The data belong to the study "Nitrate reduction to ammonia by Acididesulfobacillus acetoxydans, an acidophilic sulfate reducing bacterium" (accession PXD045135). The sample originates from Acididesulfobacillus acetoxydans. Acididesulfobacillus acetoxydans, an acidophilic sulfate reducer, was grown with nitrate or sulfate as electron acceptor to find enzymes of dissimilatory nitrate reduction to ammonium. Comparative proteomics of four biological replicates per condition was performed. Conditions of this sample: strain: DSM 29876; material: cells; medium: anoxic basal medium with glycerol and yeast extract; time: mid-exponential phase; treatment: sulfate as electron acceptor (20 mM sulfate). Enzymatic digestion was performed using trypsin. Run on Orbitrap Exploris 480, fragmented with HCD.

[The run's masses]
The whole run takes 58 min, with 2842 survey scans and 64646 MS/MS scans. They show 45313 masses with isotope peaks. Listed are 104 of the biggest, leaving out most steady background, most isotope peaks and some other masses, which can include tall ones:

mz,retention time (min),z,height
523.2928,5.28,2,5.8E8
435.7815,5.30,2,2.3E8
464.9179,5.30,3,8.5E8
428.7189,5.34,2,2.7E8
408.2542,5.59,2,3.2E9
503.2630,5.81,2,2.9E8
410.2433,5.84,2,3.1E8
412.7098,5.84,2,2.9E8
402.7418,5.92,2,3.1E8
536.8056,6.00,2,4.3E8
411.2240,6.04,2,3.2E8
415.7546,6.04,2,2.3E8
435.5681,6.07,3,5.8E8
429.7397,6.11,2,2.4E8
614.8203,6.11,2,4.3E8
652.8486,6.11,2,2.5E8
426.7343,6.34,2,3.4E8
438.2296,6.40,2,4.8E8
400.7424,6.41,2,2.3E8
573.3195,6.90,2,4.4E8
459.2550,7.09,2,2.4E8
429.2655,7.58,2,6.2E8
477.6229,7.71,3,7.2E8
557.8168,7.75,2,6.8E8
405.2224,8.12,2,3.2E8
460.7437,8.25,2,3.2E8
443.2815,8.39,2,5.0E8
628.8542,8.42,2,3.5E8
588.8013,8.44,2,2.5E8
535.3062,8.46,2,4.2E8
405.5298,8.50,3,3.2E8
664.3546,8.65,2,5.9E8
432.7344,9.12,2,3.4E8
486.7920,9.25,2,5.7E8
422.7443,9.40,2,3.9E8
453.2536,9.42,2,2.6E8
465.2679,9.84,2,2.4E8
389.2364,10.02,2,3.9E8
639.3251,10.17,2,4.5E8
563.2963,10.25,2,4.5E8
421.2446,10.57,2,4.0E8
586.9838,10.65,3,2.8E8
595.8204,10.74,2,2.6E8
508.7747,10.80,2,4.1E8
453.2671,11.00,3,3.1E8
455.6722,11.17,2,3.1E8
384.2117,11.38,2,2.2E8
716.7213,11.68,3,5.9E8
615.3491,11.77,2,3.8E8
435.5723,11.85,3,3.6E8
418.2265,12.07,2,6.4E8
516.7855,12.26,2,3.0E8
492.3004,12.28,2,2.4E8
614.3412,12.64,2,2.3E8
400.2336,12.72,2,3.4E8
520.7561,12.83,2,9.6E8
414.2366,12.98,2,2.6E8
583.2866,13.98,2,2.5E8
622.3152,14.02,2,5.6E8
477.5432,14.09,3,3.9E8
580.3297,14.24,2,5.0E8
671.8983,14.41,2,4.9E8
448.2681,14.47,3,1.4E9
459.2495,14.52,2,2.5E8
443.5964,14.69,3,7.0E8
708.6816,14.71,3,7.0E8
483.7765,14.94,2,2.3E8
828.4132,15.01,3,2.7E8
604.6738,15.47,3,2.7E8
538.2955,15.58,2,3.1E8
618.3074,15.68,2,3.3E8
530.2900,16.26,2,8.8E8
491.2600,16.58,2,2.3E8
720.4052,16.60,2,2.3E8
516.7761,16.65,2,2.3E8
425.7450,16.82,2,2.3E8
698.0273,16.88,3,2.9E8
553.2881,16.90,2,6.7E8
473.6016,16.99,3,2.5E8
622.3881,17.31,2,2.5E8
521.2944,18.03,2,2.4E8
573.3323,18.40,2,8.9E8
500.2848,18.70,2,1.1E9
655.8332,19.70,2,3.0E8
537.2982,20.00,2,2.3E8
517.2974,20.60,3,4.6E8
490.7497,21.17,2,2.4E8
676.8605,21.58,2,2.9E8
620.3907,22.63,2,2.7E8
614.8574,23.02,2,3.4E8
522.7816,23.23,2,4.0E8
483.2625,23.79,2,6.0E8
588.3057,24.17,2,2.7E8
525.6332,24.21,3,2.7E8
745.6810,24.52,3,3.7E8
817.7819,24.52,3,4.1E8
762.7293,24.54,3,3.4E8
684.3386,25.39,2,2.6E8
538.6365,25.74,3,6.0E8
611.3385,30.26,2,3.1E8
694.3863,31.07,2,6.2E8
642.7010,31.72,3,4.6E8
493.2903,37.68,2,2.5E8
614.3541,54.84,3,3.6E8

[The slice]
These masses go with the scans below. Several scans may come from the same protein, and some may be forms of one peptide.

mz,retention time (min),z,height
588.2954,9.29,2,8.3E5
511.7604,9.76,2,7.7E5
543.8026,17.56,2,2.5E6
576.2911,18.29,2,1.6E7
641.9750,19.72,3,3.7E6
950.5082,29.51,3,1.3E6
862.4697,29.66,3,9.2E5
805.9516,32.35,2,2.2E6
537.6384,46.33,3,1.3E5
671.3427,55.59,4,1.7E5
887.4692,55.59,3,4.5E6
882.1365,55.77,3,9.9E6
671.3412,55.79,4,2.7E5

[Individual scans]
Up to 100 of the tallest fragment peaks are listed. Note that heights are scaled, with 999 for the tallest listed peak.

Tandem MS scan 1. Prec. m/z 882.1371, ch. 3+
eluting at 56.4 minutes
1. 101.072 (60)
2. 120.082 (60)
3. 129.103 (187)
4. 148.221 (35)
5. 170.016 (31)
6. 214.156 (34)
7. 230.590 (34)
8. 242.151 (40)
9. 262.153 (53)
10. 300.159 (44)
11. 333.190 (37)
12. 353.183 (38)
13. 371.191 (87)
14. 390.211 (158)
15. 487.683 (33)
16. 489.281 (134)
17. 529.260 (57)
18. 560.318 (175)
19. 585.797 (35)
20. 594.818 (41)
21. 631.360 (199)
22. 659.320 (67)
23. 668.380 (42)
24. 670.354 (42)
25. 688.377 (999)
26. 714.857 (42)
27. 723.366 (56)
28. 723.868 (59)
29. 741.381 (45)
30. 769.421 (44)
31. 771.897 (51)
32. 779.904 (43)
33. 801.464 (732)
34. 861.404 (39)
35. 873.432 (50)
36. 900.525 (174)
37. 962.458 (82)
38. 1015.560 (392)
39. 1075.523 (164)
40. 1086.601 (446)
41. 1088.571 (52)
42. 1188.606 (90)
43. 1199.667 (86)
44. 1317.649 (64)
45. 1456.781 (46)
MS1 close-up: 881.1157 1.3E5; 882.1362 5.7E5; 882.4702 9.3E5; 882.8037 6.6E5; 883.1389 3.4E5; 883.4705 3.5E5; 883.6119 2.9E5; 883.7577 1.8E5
Match: GMKGPENFTILEQLADVIGAAVGASR [confident, 99%]
Source protein: Electron transfer flavoprotein subunit alpha (DEACI_0460, A0A8S0WVS4)
Assignments: y8 688.377; y9 801.464; y12 1086.601; y11 1015.560; y7 631.360; y6 560.318; y10 900.525; b10 1075.523; y4 390.211; y5 489.281; b11 1188.606; y13 1199.667; b9 962.458; b12(2+) 659.320; b12 1317.649; Q immonium 101.072; F immonium 120.082; b13(2+) iso1 723.868; b10-18(2+) 529.260; b13(2+) 723.366; y2 262.153; y15 1456.781; int(LAD) 300.159; b14(2+) 779.904; y8-18 670.354; b13-17(2+) 714.857; b11(2+) 594.818; int(QL) 242.151; b8 861.404; y3 333.190; b11-18(2+) 585.797; int(QL-28) 214.156

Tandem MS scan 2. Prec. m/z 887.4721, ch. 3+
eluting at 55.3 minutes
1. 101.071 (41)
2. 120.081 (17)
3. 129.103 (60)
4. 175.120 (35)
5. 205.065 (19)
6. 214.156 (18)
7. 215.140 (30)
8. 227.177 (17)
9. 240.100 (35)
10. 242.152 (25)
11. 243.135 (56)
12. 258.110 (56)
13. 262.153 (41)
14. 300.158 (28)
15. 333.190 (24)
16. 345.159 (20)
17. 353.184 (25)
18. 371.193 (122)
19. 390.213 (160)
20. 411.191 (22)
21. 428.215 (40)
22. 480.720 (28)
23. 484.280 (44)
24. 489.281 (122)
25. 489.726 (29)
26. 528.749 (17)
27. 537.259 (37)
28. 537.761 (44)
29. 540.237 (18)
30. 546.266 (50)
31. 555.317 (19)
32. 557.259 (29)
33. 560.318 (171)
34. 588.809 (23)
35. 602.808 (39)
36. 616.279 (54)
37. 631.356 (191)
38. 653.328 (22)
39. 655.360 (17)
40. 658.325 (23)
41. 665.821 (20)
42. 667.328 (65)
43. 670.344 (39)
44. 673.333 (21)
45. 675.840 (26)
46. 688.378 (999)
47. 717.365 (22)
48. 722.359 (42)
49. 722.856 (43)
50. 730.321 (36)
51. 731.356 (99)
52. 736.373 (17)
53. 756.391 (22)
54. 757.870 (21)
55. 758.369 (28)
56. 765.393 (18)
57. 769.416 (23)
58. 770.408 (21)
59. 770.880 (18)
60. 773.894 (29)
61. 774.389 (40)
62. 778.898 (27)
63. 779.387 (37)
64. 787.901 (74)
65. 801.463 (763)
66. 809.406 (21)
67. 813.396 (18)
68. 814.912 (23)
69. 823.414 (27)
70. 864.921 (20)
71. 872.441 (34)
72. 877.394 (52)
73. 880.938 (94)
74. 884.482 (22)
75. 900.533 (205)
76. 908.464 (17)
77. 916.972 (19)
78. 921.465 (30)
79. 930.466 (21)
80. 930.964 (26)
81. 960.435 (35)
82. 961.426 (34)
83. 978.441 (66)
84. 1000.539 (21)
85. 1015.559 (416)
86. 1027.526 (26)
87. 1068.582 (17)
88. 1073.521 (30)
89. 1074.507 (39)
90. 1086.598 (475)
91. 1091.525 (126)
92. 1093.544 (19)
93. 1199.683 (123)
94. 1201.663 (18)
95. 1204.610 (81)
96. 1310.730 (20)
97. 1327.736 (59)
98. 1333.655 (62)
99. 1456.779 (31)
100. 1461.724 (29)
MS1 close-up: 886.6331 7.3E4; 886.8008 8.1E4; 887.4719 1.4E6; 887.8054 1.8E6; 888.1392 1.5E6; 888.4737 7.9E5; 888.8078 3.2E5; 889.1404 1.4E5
Compared with scan 1, the neutral mass is about 16.00 Da heavier. Recurring here: that scan's y7, y8, y9, y10, y11, y12, y13 and y15. Moved by the same mass, divided by the ion's charge: that scan's b8 to 877.394, b9 to 978.441, b10 to 1091.525, b11 to 1204.610, b11(2+) to 602.808.
Match: GM[Oxidation]KGPENFTILEQLADVIGAAVGASR [confident, 99%]
Source protein: Electron transfer flavoprotein subunit alpha (DEACI_0460, A0A8S0WVS4)
Assignments: y8 688.378; y9 801.463; y12 1086.598; y11 1015.559; y10 900.533; y7 631.356; y6 560.318; y4 390.213; b10 1091.525; y13 1199.683; y5 489.281; int(LEQ) 371.193; b13(2+) 731.356; b16(2+) 880.938; b11 1204.610; b14(2+) 787.901; b9 978.441; b12(2+) 667.328; b12 1333.655; y14 1327.736; int(LE) 243.135; int(EQ) 258.110; b6 616.279; b8 877.394; b10(2+) 546.266; int(ILEQ) 484.280; b10-18(2+) iso1 537.761; b13-18(2+) iso1 722.856; b13-18(2+) 722.359; y2 262.153; Q immonium 101.071; int(QLAD) 428.215; b11(2+) 602.808; b10-17 1074.507; b14-17(2+) 779.387; b10-18(2+) 537.259; b7 730.321; y1 175.120; int(EQ-18) 240.100; b9-18 960.435; y15 1456.779; int(TI) 215.140; b10-18 1073.521; b17-18(2+) 921.465; b9(2+) 489.726; b13 1461.724; int(LAD) 300.158; b9-18(2+) 480.720; b14-18(2+) 778.898; b15(2+) 823.414; b17(2+) iso1 930.964; b10-64 1027.526; int(LEQ-18) 353.184; int(QL) 242.152; y3 333.190; b15-17(2+) 814.912; b12-18(2+) 658.325; b17(2+) 930.466; b2 205.065; int(QL-28) 214.156; b8-64 813.396; F immonium 120.081; int(IL) 227.177; y12-18 1068.582

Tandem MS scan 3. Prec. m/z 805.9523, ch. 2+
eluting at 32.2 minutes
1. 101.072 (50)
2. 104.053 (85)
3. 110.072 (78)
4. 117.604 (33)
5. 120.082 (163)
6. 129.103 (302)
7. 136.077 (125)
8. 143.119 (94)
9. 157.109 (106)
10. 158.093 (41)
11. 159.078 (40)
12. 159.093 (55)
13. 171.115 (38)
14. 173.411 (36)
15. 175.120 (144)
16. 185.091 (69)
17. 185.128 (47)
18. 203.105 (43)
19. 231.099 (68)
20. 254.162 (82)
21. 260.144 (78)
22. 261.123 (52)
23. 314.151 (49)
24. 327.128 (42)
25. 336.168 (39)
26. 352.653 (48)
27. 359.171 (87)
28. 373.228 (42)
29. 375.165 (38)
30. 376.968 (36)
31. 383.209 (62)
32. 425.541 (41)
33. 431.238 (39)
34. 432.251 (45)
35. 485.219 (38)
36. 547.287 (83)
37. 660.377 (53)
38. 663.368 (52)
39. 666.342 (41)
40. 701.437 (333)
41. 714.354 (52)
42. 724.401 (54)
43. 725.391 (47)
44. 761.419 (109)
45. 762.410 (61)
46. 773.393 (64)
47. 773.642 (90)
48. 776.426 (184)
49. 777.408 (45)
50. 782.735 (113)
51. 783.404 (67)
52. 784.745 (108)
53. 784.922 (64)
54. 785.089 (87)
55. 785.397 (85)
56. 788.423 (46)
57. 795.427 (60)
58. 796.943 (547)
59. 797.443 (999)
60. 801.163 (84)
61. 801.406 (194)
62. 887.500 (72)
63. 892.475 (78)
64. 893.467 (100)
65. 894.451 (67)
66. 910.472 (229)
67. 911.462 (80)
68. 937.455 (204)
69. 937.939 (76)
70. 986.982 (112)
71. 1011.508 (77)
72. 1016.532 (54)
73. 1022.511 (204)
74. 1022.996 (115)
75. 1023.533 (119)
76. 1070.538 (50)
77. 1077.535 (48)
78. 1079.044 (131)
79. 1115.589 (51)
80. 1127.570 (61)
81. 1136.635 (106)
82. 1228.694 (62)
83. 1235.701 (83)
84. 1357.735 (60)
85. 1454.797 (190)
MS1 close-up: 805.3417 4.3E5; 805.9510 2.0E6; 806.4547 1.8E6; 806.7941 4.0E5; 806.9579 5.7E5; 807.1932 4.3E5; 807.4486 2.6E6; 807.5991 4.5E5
Match: RPELVEADIIVSGGR [confident, 99%]
Source protein: Electron transfer flavoprotein subunit alpha (DEACI_0460, A0A8S0WVS4)
Assignments: precursor-17(2+) 797.443; precursor-18(2+) 796.943; y7 701.437; b8 910.472; y14 1454.797; y1 175.120; b9 1023.533; y1-18 157.109; b10 1136.635; y4-17 359.171; b11 1235.701; b2 254.162; y9 887.500; b3 383.209; y12 1228.694; b7 795.427; y13 1357.735; y10 1016.532; b6 724.401; y11 1115.589; y1-17 158.093

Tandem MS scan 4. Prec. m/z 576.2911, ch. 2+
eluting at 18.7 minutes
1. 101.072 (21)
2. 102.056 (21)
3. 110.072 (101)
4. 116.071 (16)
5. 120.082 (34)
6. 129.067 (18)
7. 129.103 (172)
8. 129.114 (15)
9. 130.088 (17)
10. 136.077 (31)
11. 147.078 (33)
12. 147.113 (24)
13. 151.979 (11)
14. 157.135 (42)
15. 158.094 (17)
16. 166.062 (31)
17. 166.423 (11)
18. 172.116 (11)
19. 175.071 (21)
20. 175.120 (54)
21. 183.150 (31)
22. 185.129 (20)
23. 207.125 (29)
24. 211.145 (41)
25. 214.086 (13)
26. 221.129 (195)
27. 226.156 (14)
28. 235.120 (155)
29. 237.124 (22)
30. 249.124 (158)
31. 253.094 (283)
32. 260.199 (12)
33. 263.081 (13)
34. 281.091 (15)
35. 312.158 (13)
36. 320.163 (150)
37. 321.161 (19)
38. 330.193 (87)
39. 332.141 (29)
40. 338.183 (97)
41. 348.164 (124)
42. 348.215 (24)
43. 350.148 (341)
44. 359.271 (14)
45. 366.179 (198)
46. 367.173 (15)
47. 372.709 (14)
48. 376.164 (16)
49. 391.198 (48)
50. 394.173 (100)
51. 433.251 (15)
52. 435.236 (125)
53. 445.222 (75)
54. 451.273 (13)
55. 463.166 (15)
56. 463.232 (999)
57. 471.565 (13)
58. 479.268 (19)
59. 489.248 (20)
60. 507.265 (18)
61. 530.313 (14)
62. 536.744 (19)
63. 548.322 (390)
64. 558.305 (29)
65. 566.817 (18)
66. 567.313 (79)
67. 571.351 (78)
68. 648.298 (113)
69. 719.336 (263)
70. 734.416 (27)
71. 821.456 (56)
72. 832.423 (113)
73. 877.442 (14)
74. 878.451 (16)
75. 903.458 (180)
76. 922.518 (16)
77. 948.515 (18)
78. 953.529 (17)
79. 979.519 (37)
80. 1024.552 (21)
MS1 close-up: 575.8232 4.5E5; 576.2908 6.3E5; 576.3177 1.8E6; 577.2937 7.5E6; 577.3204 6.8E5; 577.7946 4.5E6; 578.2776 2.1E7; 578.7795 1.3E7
Match: TFAIAAADESR [confident, 99%]
Source protein: Electron transfer flavoprotein subunit alpha (DEACI_0460, A0A8S0WVS4)
Assignments: y7 719.336; a2 221.129; y9 903.458; b2 249.124; b3 320.163; y6 648.298; y8 832.423; y1 175.120; y3 391.198; F immonium 120.082; E immonium 102.056; y1-17 158.094; b4 433.251; R immonium 129.114

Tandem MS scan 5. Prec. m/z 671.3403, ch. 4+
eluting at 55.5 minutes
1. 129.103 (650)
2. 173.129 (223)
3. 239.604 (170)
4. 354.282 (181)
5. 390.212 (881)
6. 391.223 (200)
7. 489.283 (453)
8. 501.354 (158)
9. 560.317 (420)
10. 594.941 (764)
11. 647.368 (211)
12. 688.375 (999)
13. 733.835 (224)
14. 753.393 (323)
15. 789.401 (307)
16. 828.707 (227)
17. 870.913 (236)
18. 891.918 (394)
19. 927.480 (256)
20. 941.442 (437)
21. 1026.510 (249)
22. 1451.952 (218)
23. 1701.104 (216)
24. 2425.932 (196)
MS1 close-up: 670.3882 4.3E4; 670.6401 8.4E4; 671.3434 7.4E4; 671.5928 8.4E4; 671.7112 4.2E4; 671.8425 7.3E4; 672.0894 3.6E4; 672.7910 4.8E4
Match: GMKGPENFTILEQLADVIGAAVGASR with a calcium ion in place of two protons (+37.947 Da); the site is not settled [tentative, 40%]; alternatively anything else [tentative, 60%]
Source protein: Electron transfer flavoprotein subunit alpha (DEACI_0460, A0A8S0WVS4), if the peptide is right
Assignments: y8 688.375; y4 390.212; y5 489.283; b17(2+) 941.442; y6 560.317; b16(2+) 891.918; b19(2+) 1026.510; b13-17(2+) 733.835

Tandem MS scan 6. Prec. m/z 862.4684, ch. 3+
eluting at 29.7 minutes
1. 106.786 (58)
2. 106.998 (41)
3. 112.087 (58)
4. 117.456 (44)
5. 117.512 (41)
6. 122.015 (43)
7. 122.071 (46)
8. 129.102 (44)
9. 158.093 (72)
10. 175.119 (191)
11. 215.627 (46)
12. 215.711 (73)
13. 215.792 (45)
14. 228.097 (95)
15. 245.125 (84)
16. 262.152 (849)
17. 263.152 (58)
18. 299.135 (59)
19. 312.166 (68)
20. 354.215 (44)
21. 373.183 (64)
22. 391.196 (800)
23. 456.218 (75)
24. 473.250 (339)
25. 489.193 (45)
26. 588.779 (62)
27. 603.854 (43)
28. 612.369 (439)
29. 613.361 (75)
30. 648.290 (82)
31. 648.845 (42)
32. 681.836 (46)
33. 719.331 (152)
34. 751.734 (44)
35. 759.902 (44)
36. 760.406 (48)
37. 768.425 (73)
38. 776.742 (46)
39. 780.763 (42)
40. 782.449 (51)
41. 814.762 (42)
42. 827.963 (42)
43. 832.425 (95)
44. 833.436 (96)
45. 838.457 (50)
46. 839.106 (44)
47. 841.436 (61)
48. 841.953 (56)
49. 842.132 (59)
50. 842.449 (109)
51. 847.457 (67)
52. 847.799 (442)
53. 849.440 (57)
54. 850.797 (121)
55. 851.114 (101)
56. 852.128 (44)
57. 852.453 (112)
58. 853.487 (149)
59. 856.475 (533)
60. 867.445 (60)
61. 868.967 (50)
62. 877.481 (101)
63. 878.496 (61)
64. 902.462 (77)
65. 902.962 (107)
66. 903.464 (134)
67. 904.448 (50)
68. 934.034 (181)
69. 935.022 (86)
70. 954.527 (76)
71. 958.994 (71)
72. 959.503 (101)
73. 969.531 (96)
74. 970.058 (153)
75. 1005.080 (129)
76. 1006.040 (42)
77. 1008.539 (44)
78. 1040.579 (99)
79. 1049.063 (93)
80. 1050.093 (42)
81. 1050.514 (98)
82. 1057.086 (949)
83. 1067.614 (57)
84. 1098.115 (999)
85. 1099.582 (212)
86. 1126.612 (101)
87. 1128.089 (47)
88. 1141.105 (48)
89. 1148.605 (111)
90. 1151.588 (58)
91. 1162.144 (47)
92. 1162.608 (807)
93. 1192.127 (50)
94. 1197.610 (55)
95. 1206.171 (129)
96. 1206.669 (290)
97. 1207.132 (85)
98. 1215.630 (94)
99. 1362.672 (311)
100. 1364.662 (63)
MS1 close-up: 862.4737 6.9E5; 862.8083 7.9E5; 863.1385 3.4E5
Compared with scan 4, the neutral mass is about 1433.82 Da heavier. Shared peaks include that scan's y1, y3, y6, y7, y8 and y9.
Match: GSTARPVLATIRPNTFAIAAADESR [confident, 99%]
Source protein: Electron transfer flavoprotein subunit alpha (DEACI_0460, A0A8S0WVS4)
Assignments: b22(2+) 1098.115; y20(2+) 1057.086; y2 262.152; b23(2+) 1162.608; y3 391.196; precursor-18(3+) 856.475; b12(2+) 612.369; b5 473.250; y13 1362.672; y1 175.119; b18(2+) 934.034; y7 719.331; b9 853.487; y9 903.464; b20(2+) 1005.080; y17(2+) iso1 902.962; y21-17(2+) 1126.612; b17(2+) 877.481; y18(2+) iso1 959.503; b21(2+) 1040.579; y10 1050.514; b19(2+) 969.531; b3-18 228.097; y8 832.425; y2-17 245.125; y6 648.290; y17(2+) 902.462; b10 954.527; b5-17 456.218; b15(2+) 768.425; y1-17 158.093; y18(2+) 958.994; y3-18 373.183; b4-18 299.135; R-17 immonium 112.087; y11 1151.588; b11 1067.614; b24-17(2+) 1197.610; b8 782.449; b17-17(2+) 868.967; y22-17(2+) 1162.144; y13(2+) 681.836; y4-17 489.193; y19(2+) 1008.539; b12-17(2+) 603.854; y22(3+) 780.763

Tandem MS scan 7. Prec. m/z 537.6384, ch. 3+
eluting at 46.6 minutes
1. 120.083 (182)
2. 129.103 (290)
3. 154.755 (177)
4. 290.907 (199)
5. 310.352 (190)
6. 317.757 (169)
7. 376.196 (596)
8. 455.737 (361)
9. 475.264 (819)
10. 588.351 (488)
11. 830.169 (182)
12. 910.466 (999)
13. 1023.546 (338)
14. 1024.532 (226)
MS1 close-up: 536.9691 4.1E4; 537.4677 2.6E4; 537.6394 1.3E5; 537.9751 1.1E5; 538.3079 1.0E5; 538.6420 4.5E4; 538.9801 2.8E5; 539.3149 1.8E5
Match: RPELVEADIIVSGGR [fairly confident, 90%]
Source protein: Electron transfer flavoprotein subunit alpha (DEACI_0460, A0A8S0WVS4)
Assignments: b8 910.466; y5 475.264; y4 376.196; y6 588.351; b8(2+) 455.737; b9 1023.546

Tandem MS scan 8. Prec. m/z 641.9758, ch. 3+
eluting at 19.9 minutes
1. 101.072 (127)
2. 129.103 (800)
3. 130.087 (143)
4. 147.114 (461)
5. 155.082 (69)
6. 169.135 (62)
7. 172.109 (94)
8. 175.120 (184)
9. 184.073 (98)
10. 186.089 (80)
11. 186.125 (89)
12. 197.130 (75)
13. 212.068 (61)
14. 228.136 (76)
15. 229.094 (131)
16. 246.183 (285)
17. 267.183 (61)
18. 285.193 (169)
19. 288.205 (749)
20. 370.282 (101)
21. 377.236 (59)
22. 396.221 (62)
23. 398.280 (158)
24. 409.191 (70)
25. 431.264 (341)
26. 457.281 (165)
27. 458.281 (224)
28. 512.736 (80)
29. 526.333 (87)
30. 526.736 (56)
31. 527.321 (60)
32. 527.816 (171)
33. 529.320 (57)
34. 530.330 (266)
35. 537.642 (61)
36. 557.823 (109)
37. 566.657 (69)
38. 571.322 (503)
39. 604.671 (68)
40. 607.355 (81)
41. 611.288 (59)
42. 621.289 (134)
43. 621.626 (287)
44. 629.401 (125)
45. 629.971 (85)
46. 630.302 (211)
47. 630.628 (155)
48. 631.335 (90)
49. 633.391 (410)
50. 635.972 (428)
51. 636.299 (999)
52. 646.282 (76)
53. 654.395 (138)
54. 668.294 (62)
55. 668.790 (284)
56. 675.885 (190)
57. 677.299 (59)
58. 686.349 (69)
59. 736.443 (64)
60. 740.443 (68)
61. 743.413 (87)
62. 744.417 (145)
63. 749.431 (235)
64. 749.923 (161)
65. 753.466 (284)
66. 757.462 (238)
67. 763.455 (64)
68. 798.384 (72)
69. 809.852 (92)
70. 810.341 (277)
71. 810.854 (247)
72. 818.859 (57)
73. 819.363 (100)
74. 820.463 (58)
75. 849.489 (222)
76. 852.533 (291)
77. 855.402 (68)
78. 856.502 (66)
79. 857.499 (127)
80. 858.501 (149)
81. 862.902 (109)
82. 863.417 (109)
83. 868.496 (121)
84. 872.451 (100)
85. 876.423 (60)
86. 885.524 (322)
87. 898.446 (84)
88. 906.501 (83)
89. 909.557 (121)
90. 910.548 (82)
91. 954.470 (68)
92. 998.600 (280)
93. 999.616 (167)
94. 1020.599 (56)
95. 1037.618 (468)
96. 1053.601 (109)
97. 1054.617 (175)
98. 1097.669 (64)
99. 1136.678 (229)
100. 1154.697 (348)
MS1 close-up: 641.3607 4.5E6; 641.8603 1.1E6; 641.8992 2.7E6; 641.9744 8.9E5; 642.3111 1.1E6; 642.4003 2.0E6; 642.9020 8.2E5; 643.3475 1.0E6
Match: QAEVEKETVSVDPADLR with a calcium ion in place of two protons (+37.947 Da) (unlocalised) [doubtful, 35%]; alternatively anything else [leaning, 65%]
Source protein: Electron transfer flavoprotein subunit alpha (DEACI_0460, A0A8S0WVS4), if the peptide is right
Assignments: precursor-17(3+) 636.299; y2 288.205; y5 571.322; precursor-18(3+) 635.972; b12-17(2+) 668.790; b15-17(2+) 810.341; y1 175.120; a1 101.072; y15(2+) 862.902; b15(2+) iso1 819.363; y8 872.451; a2 172.109; b15-18(2+) 809.852; y14(2+) 798.384; y6 686.349; b12-18(2+) 668.294; b12(2+) 677.299; b15(2+) 818.859; b9(2+) 526.736

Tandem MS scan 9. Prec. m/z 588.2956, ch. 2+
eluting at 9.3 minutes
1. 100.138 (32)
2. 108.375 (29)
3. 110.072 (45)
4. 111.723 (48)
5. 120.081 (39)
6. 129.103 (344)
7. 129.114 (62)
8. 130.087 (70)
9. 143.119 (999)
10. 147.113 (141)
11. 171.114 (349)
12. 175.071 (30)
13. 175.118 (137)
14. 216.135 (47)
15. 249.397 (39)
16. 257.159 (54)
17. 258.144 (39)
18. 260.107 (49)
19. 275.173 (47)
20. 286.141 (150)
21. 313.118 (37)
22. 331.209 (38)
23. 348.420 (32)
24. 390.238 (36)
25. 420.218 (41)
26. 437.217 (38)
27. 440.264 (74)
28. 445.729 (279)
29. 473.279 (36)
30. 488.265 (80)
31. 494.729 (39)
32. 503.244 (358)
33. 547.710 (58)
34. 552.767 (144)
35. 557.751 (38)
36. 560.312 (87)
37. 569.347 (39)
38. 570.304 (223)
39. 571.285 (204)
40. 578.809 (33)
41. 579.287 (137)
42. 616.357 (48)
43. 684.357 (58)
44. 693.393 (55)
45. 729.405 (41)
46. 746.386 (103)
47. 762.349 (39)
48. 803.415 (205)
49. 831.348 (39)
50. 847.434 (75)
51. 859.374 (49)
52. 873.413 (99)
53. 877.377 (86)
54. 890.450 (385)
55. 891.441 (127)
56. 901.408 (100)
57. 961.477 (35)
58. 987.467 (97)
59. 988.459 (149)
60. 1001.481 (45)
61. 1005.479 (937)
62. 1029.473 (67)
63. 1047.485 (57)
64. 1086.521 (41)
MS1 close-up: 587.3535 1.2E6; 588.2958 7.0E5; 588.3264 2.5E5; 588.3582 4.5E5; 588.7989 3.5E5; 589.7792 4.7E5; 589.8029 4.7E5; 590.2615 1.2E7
Match: AVDSGWREQK [confident, 99%]
Source protein: Electron transfer flavoprotein subunit alpha (DEACI_0460, A0A8S0WVS4)
Assignments: a2 143.119; y8 1005.479; y7 890.450; y8(2+) 503.244; b2 171.114; y1-18 129.103; y7(2+) 445.729; y6 803.415; b3 286.141; y8-17 988.459; y9(2+) 552.767; y1 147.113; precursor-18(2+) 579.287; y5 746.386; b8 901.408; y7-17 873.413; y8-18 987.467; y4 560.312; y1-17 130.087; b9 1029.473; R immonium 129.114; y2-18 257.159; y2 275.173; a9 1001.481; y9-18 1086.521; a3 258.144; y8-17(2+) 494.729; y7-17(2+) 437.217

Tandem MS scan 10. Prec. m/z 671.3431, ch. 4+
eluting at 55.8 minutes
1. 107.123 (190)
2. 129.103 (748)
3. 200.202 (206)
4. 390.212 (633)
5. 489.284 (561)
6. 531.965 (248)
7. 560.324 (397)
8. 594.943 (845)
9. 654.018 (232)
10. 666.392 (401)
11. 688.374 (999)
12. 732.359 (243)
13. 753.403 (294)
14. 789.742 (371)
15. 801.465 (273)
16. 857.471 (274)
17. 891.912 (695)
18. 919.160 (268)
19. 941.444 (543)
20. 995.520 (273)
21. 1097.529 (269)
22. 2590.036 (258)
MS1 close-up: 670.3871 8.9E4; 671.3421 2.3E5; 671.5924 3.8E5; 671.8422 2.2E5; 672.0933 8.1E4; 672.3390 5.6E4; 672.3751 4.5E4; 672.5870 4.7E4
Match: GMKGPENFTILEQLADVIGAAVGASR and a potassium ion in place of a proton (+37.956 Da), position not fixed by the fragments [tentative, 40%]; alternatively anything else [tentative, 60%]
Source protein: Electron transfer flavoprotein subunit alpha (DEACI_0460, A0A8S0WVS4), if the peptide is right
Assignments: y8 688.374; b16(2+) 891.912; y4 390.212; y5 489.284; b17(2+) 941.444; y6 560.324; y9 801.465; b21(2+) 1097.529

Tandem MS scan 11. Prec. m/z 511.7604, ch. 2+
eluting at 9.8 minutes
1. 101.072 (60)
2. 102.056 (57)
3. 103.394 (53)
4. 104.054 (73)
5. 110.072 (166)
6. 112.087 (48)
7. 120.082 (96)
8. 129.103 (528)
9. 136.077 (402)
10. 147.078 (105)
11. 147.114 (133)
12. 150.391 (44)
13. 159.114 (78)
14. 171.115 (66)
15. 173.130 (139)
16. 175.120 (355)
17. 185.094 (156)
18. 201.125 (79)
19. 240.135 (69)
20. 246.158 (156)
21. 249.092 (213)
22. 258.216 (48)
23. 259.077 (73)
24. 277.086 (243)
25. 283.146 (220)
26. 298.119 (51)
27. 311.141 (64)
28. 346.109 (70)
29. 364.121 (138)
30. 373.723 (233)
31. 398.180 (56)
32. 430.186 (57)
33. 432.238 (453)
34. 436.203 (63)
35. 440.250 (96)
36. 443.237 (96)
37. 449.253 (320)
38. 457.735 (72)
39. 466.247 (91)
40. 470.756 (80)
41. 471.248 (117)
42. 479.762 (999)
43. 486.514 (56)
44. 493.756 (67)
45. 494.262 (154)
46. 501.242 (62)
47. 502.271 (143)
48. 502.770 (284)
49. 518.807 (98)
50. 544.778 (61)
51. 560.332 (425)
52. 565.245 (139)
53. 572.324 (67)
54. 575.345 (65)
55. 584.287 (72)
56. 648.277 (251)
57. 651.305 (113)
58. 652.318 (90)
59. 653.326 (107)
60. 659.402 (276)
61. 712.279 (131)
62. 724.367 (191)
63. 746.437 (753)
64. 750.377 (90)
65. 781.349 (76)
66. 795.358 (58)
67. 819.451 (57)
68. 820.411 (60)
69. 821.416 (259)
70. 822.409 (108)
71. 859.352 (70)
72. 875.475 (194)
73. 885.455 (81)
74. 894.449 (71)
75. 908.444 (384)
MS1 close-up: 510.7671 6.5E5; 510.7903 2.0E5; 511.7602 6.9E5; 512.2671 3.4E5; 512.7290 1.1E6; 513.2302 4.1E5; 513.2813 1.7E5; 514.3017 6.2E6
Match: M[Oxidation]ESVKWAR [confident, 99%]
Source protein: NTP pyrophosphohydrolase MazG, putative catalytic core (DEACI_2841, A0A8S0X6B9)
Assignments: precursor-64(2+) 479.762; y6 746.437; y3 432.238; y4 560.332; y1 175.120; y5 659.402; b2 277.086; y6(2+) 373.723; a2 249.092; y7 875.475; y2 246.158; b3 364.121; M immonium 104.054; b2-18 259.077; b3-18 346.109; E immonium 102.056; R-17 immonium 112.087

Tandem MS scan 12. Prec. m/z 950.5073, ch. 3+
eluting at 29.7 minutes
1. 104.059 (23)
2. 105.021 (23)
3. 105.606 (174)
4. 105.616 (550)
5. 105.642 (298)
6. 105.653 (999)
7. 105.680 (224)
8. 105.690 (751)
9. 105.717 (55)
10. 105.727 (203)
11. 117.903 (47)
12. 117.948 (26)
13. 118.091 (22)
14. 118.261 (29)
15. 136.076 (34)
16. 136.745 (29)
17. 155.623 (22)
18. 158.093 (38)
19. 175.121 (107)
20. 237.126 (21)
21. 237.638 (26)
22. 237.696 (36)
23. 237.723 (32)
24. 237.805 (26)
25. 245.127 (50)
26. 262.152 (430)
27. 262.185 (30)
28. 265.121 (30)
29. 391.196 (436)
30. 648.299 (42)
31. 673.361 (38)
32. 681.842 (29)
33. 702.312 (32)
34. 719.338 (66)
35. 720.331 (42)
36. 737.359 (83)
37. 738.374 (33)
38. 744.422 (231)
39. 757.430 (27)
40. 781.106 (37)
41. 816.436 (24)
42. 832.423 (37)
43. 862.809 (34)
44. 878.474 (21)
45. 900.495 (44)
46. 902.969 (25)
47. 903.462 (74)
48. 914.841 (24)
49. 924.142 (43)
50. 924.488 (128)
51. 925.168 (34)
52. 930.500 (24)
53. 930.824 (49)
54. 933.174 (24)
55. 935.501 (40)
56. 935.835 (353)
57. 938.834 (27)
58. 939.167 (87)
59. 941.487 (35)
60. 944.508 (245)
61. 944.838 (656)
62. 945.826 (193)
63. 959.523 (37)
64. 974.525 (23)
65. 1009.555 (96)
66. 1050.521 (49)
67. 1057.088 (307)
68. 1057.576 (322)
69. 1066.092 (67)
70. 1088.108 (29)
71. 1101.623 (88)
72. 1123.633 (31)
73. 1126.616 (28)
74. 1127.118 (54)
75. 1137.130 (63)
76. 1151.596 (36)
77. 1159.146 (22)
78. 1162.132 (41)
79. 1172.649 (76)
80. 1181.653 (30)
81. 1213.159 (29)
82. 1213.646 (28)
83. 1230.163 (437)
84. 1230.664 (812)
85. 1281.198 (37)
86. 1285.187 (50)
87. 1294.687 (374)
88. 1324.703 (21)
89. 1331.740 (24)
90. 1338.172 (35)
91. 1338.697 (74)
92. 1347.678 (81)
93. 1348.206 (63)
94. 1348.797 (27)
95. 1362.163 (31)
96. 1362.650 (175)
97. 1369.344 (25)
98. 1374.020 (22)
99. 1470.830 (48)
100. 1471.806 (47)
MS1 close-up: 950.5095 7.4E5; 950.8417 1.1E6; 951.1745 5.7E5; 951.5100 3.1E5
Against scan 6, this peptide measures about 264.12 Da heavier. Shared peaks include scan 6's y7, y8, y9, y10, y11, y13, y13(2+) and y20(2+). Moved by the same mass, divided by the ion's charge: scan 6's b5 to 737.359 (b7 here), b11 to 1331.740 (b13 here), b12(2+) to 744.422 (b14(2+) here), b15(2+) to 900.495 (b17(2+) here), b17(2+) to 1009.555 (b19(2+) here).
Match: YTGSTARPVLATIRPNTFAIAAADESR [confident, 99%]
Source protein: Electron transfer flavoprotein subunit alpha (DEACI_0460, A0A8S0WVS4)
Assignments: b24(2+) iso1 1230.664; precursor-17(3+) 944.838; b24(2+) 1230.163; y3 391.196; y2 262.152; b25(2+) 1294.687; b20-17(2+) 1057.576; y20(2+) 1057.088; precursor-18(3+) 944.508; b14(2+) 744.422; y13 1362.650; y1 175.121; b19(2+) 1009.555; b21(2+) 1101.623; b7 737.359; b23(2+) 1172.649; y9 903.462; b20(2+) 1066.092; y7 719.338; b22(2+) 1137.130; y21-17(2+) iso1 1127.118; y2-17 245.127; y10 1050.521; b14-17 1470.830; b17(2+) 900.495; b7-17 720.331; y6 648.299; y22-17(2+) 1162.132; y1-17 158.093; y8 832.423; y11 1151.596; Y immonium 136.076; y7-17 702.312; b2 265.121; y13(2+) 681.842; y21-17(2+) 1126.616; y15(2+) 816.436; b13 1331.740; a2 237.126

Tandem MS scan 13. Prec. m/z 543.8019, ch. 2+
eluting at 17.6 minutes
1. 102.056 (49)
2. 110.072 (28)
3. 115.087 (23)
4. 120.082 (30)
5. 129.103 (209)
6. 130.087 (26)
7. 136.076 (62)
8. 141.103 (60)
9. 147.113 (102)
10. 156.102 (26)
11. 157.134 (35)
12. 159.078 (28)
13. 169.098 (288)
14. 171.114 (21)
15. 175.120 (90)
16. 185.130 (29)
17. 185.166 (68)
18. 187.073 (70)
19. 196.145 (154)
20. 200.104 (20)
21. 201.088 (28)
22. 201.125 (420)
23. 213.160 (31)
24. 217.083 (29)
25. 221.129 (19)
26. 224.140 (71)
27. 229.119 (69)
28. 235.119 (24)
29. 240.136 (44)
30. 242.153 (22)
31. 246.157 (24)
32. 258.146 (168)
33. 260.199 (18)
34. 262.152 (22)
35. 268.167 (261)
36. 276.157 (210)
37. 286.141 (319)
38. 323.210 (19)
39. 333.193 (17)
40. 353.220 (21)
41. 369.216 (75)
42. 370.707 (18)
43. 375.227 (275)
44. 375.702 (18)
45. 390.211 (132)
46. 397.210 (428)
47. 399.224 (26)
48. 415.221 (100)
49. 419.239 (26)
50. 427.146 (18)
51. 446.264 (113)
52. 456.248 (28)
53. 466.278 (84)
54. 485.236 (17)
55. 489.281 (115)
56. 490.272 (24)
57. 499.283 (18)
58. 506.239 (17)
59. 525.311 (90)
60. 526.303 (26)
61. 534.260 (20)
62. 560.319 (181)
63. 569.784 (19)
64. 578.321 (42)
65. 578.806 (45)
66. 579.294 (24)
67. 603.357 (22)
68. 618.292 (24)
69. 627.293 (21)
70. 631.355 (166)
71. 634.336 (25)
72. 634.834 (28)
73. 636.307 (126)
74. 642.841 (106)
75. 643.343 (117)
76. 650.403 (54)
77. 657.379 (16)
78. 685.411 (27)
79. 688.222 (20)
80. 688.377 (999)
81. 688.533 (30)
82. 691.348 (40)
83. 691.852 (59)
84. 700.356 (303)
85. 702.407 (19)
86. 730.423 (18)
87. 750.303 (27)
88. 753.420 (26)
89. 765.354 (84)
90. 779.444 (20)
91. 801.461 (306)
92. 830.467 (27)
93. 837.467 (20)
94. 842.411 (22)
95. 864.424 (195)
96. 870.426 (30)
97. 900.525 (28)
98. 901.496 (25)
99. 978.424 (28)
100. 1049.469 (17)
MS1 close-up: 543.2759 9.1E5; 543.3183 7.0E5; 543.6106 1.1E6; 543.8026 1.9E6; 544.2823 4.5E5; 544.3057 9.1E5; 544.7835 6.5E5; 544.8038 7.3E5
Relative to scan 1, the neutral mass is about 1557.80 Da lighter. Recurring here: that scan's y3, y4, y5, y6, y7, y8, y9 and y10.
Match: ADVIGAAVGASR [confident, 99%]
Source protein: Electron transfer flavoprotein subunit alpha (DEACI_0460, A0A8S0WVS4)
Assignments: y8 688.377; b3 286.141; y9 801.461; y6 560.319; a3 258.146; y7 631.355; y4 390.211; y5 489.281; y1 175.120; b2 187.073; a2 159.078; b5 456.248; y10 900.525; b4 399.224; y2 262.152; int(IGA) 242.153; int(GAA) 200.104; y11-18(2+) 499.283; y3 333.193

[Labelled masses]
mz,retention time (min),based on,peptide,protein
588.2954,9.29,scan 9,AVDSGWREQK,Electron transfer flavoprotein subunit alpha (A0A8S0WVS4)
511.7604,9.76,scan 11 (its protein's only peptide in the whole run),M[Oxidation]ESVKWAR,"NTP pyrophosphohydrolase MazG, putative catalytic core (A0A8S0X6B9) (rests on one peptide)"
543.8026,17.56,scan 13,ADVIGAAVGASR,Electron transfer flavoprotein subunit alpha (A0A8S0WVS4)
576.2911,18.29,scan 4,TFAIAAADESR,Electron transfer flavoprotein subunit alpha (A0A8S0WVS4)
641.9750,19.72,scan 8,QAEVEKETVSVDPADLR with a calcium ion in place of two protons (+37.947 Da) (unlocalised) (only a guess),"Electron transfer flavoprotein subunit alpha (A0A8S0WVS4), if the peptide is right"
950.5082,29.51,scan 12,YTGSTARPVLATIRPNTFAIAAADESR,Electron transfer flavoprotein subunit alpha (A0A8S0WVS4)
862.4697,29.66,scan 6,GSTARPVLATIRPNTFAIAAADESR,Electron transfer flavoprotein subunit alpha (A0A8S0WVS4)
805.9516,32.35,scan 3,RPELVEADIIVSGGR,Electron transfer flavoprotein subunit alpha (A0A8S0WVS4)
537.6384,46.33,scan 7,RPELVEADIIVSGGR,Electron transfer flavoprotein subunit alpha (A0A8S0WVS4)
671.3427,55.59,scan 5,"GMKGPENFTILEQLADVIGAAVGASR, carrying a calcium ion in place of two protons (+37.947 Da) at an undetermined site (only a guess)","Electron transfer flavoprotein subunit alpha (A0A8S0WVS4), if the peptide is right"
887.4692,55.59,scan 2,GM[Oxidation]KGPENFTILEQLADVIGAAVGASR,Electron transfer flavoprotein subunit alpha (A0A8S0WVS4)
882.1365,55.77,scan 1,GMKGPENFTILEQLADVIGAAVGASR,Electron transfer flavoprotein subunit alpha (A0A8S0WVS4)
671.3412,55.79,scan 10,"GMKGPENFTILEQLADVIGAAVGASR, carrying a potassium ion in place of a proton (+37.956 Da) at an undetermined site (only a guess)","Electron transfer flavoprotein subunit alpha (A0A8S0WVS4), if the peptide is right"

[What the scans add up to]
- Scans 1, 2, 3, 4, 6, 7, 9, 12 and 13: 7 peptides of Electron transfer flavoprotein subunit alpha (DEACI_0460, A0A8S0WVS4). These scans cover residues 146-172, 202-242 and 244-253 of its 329 residues. Scans 5, 8 and 10 may belong here too.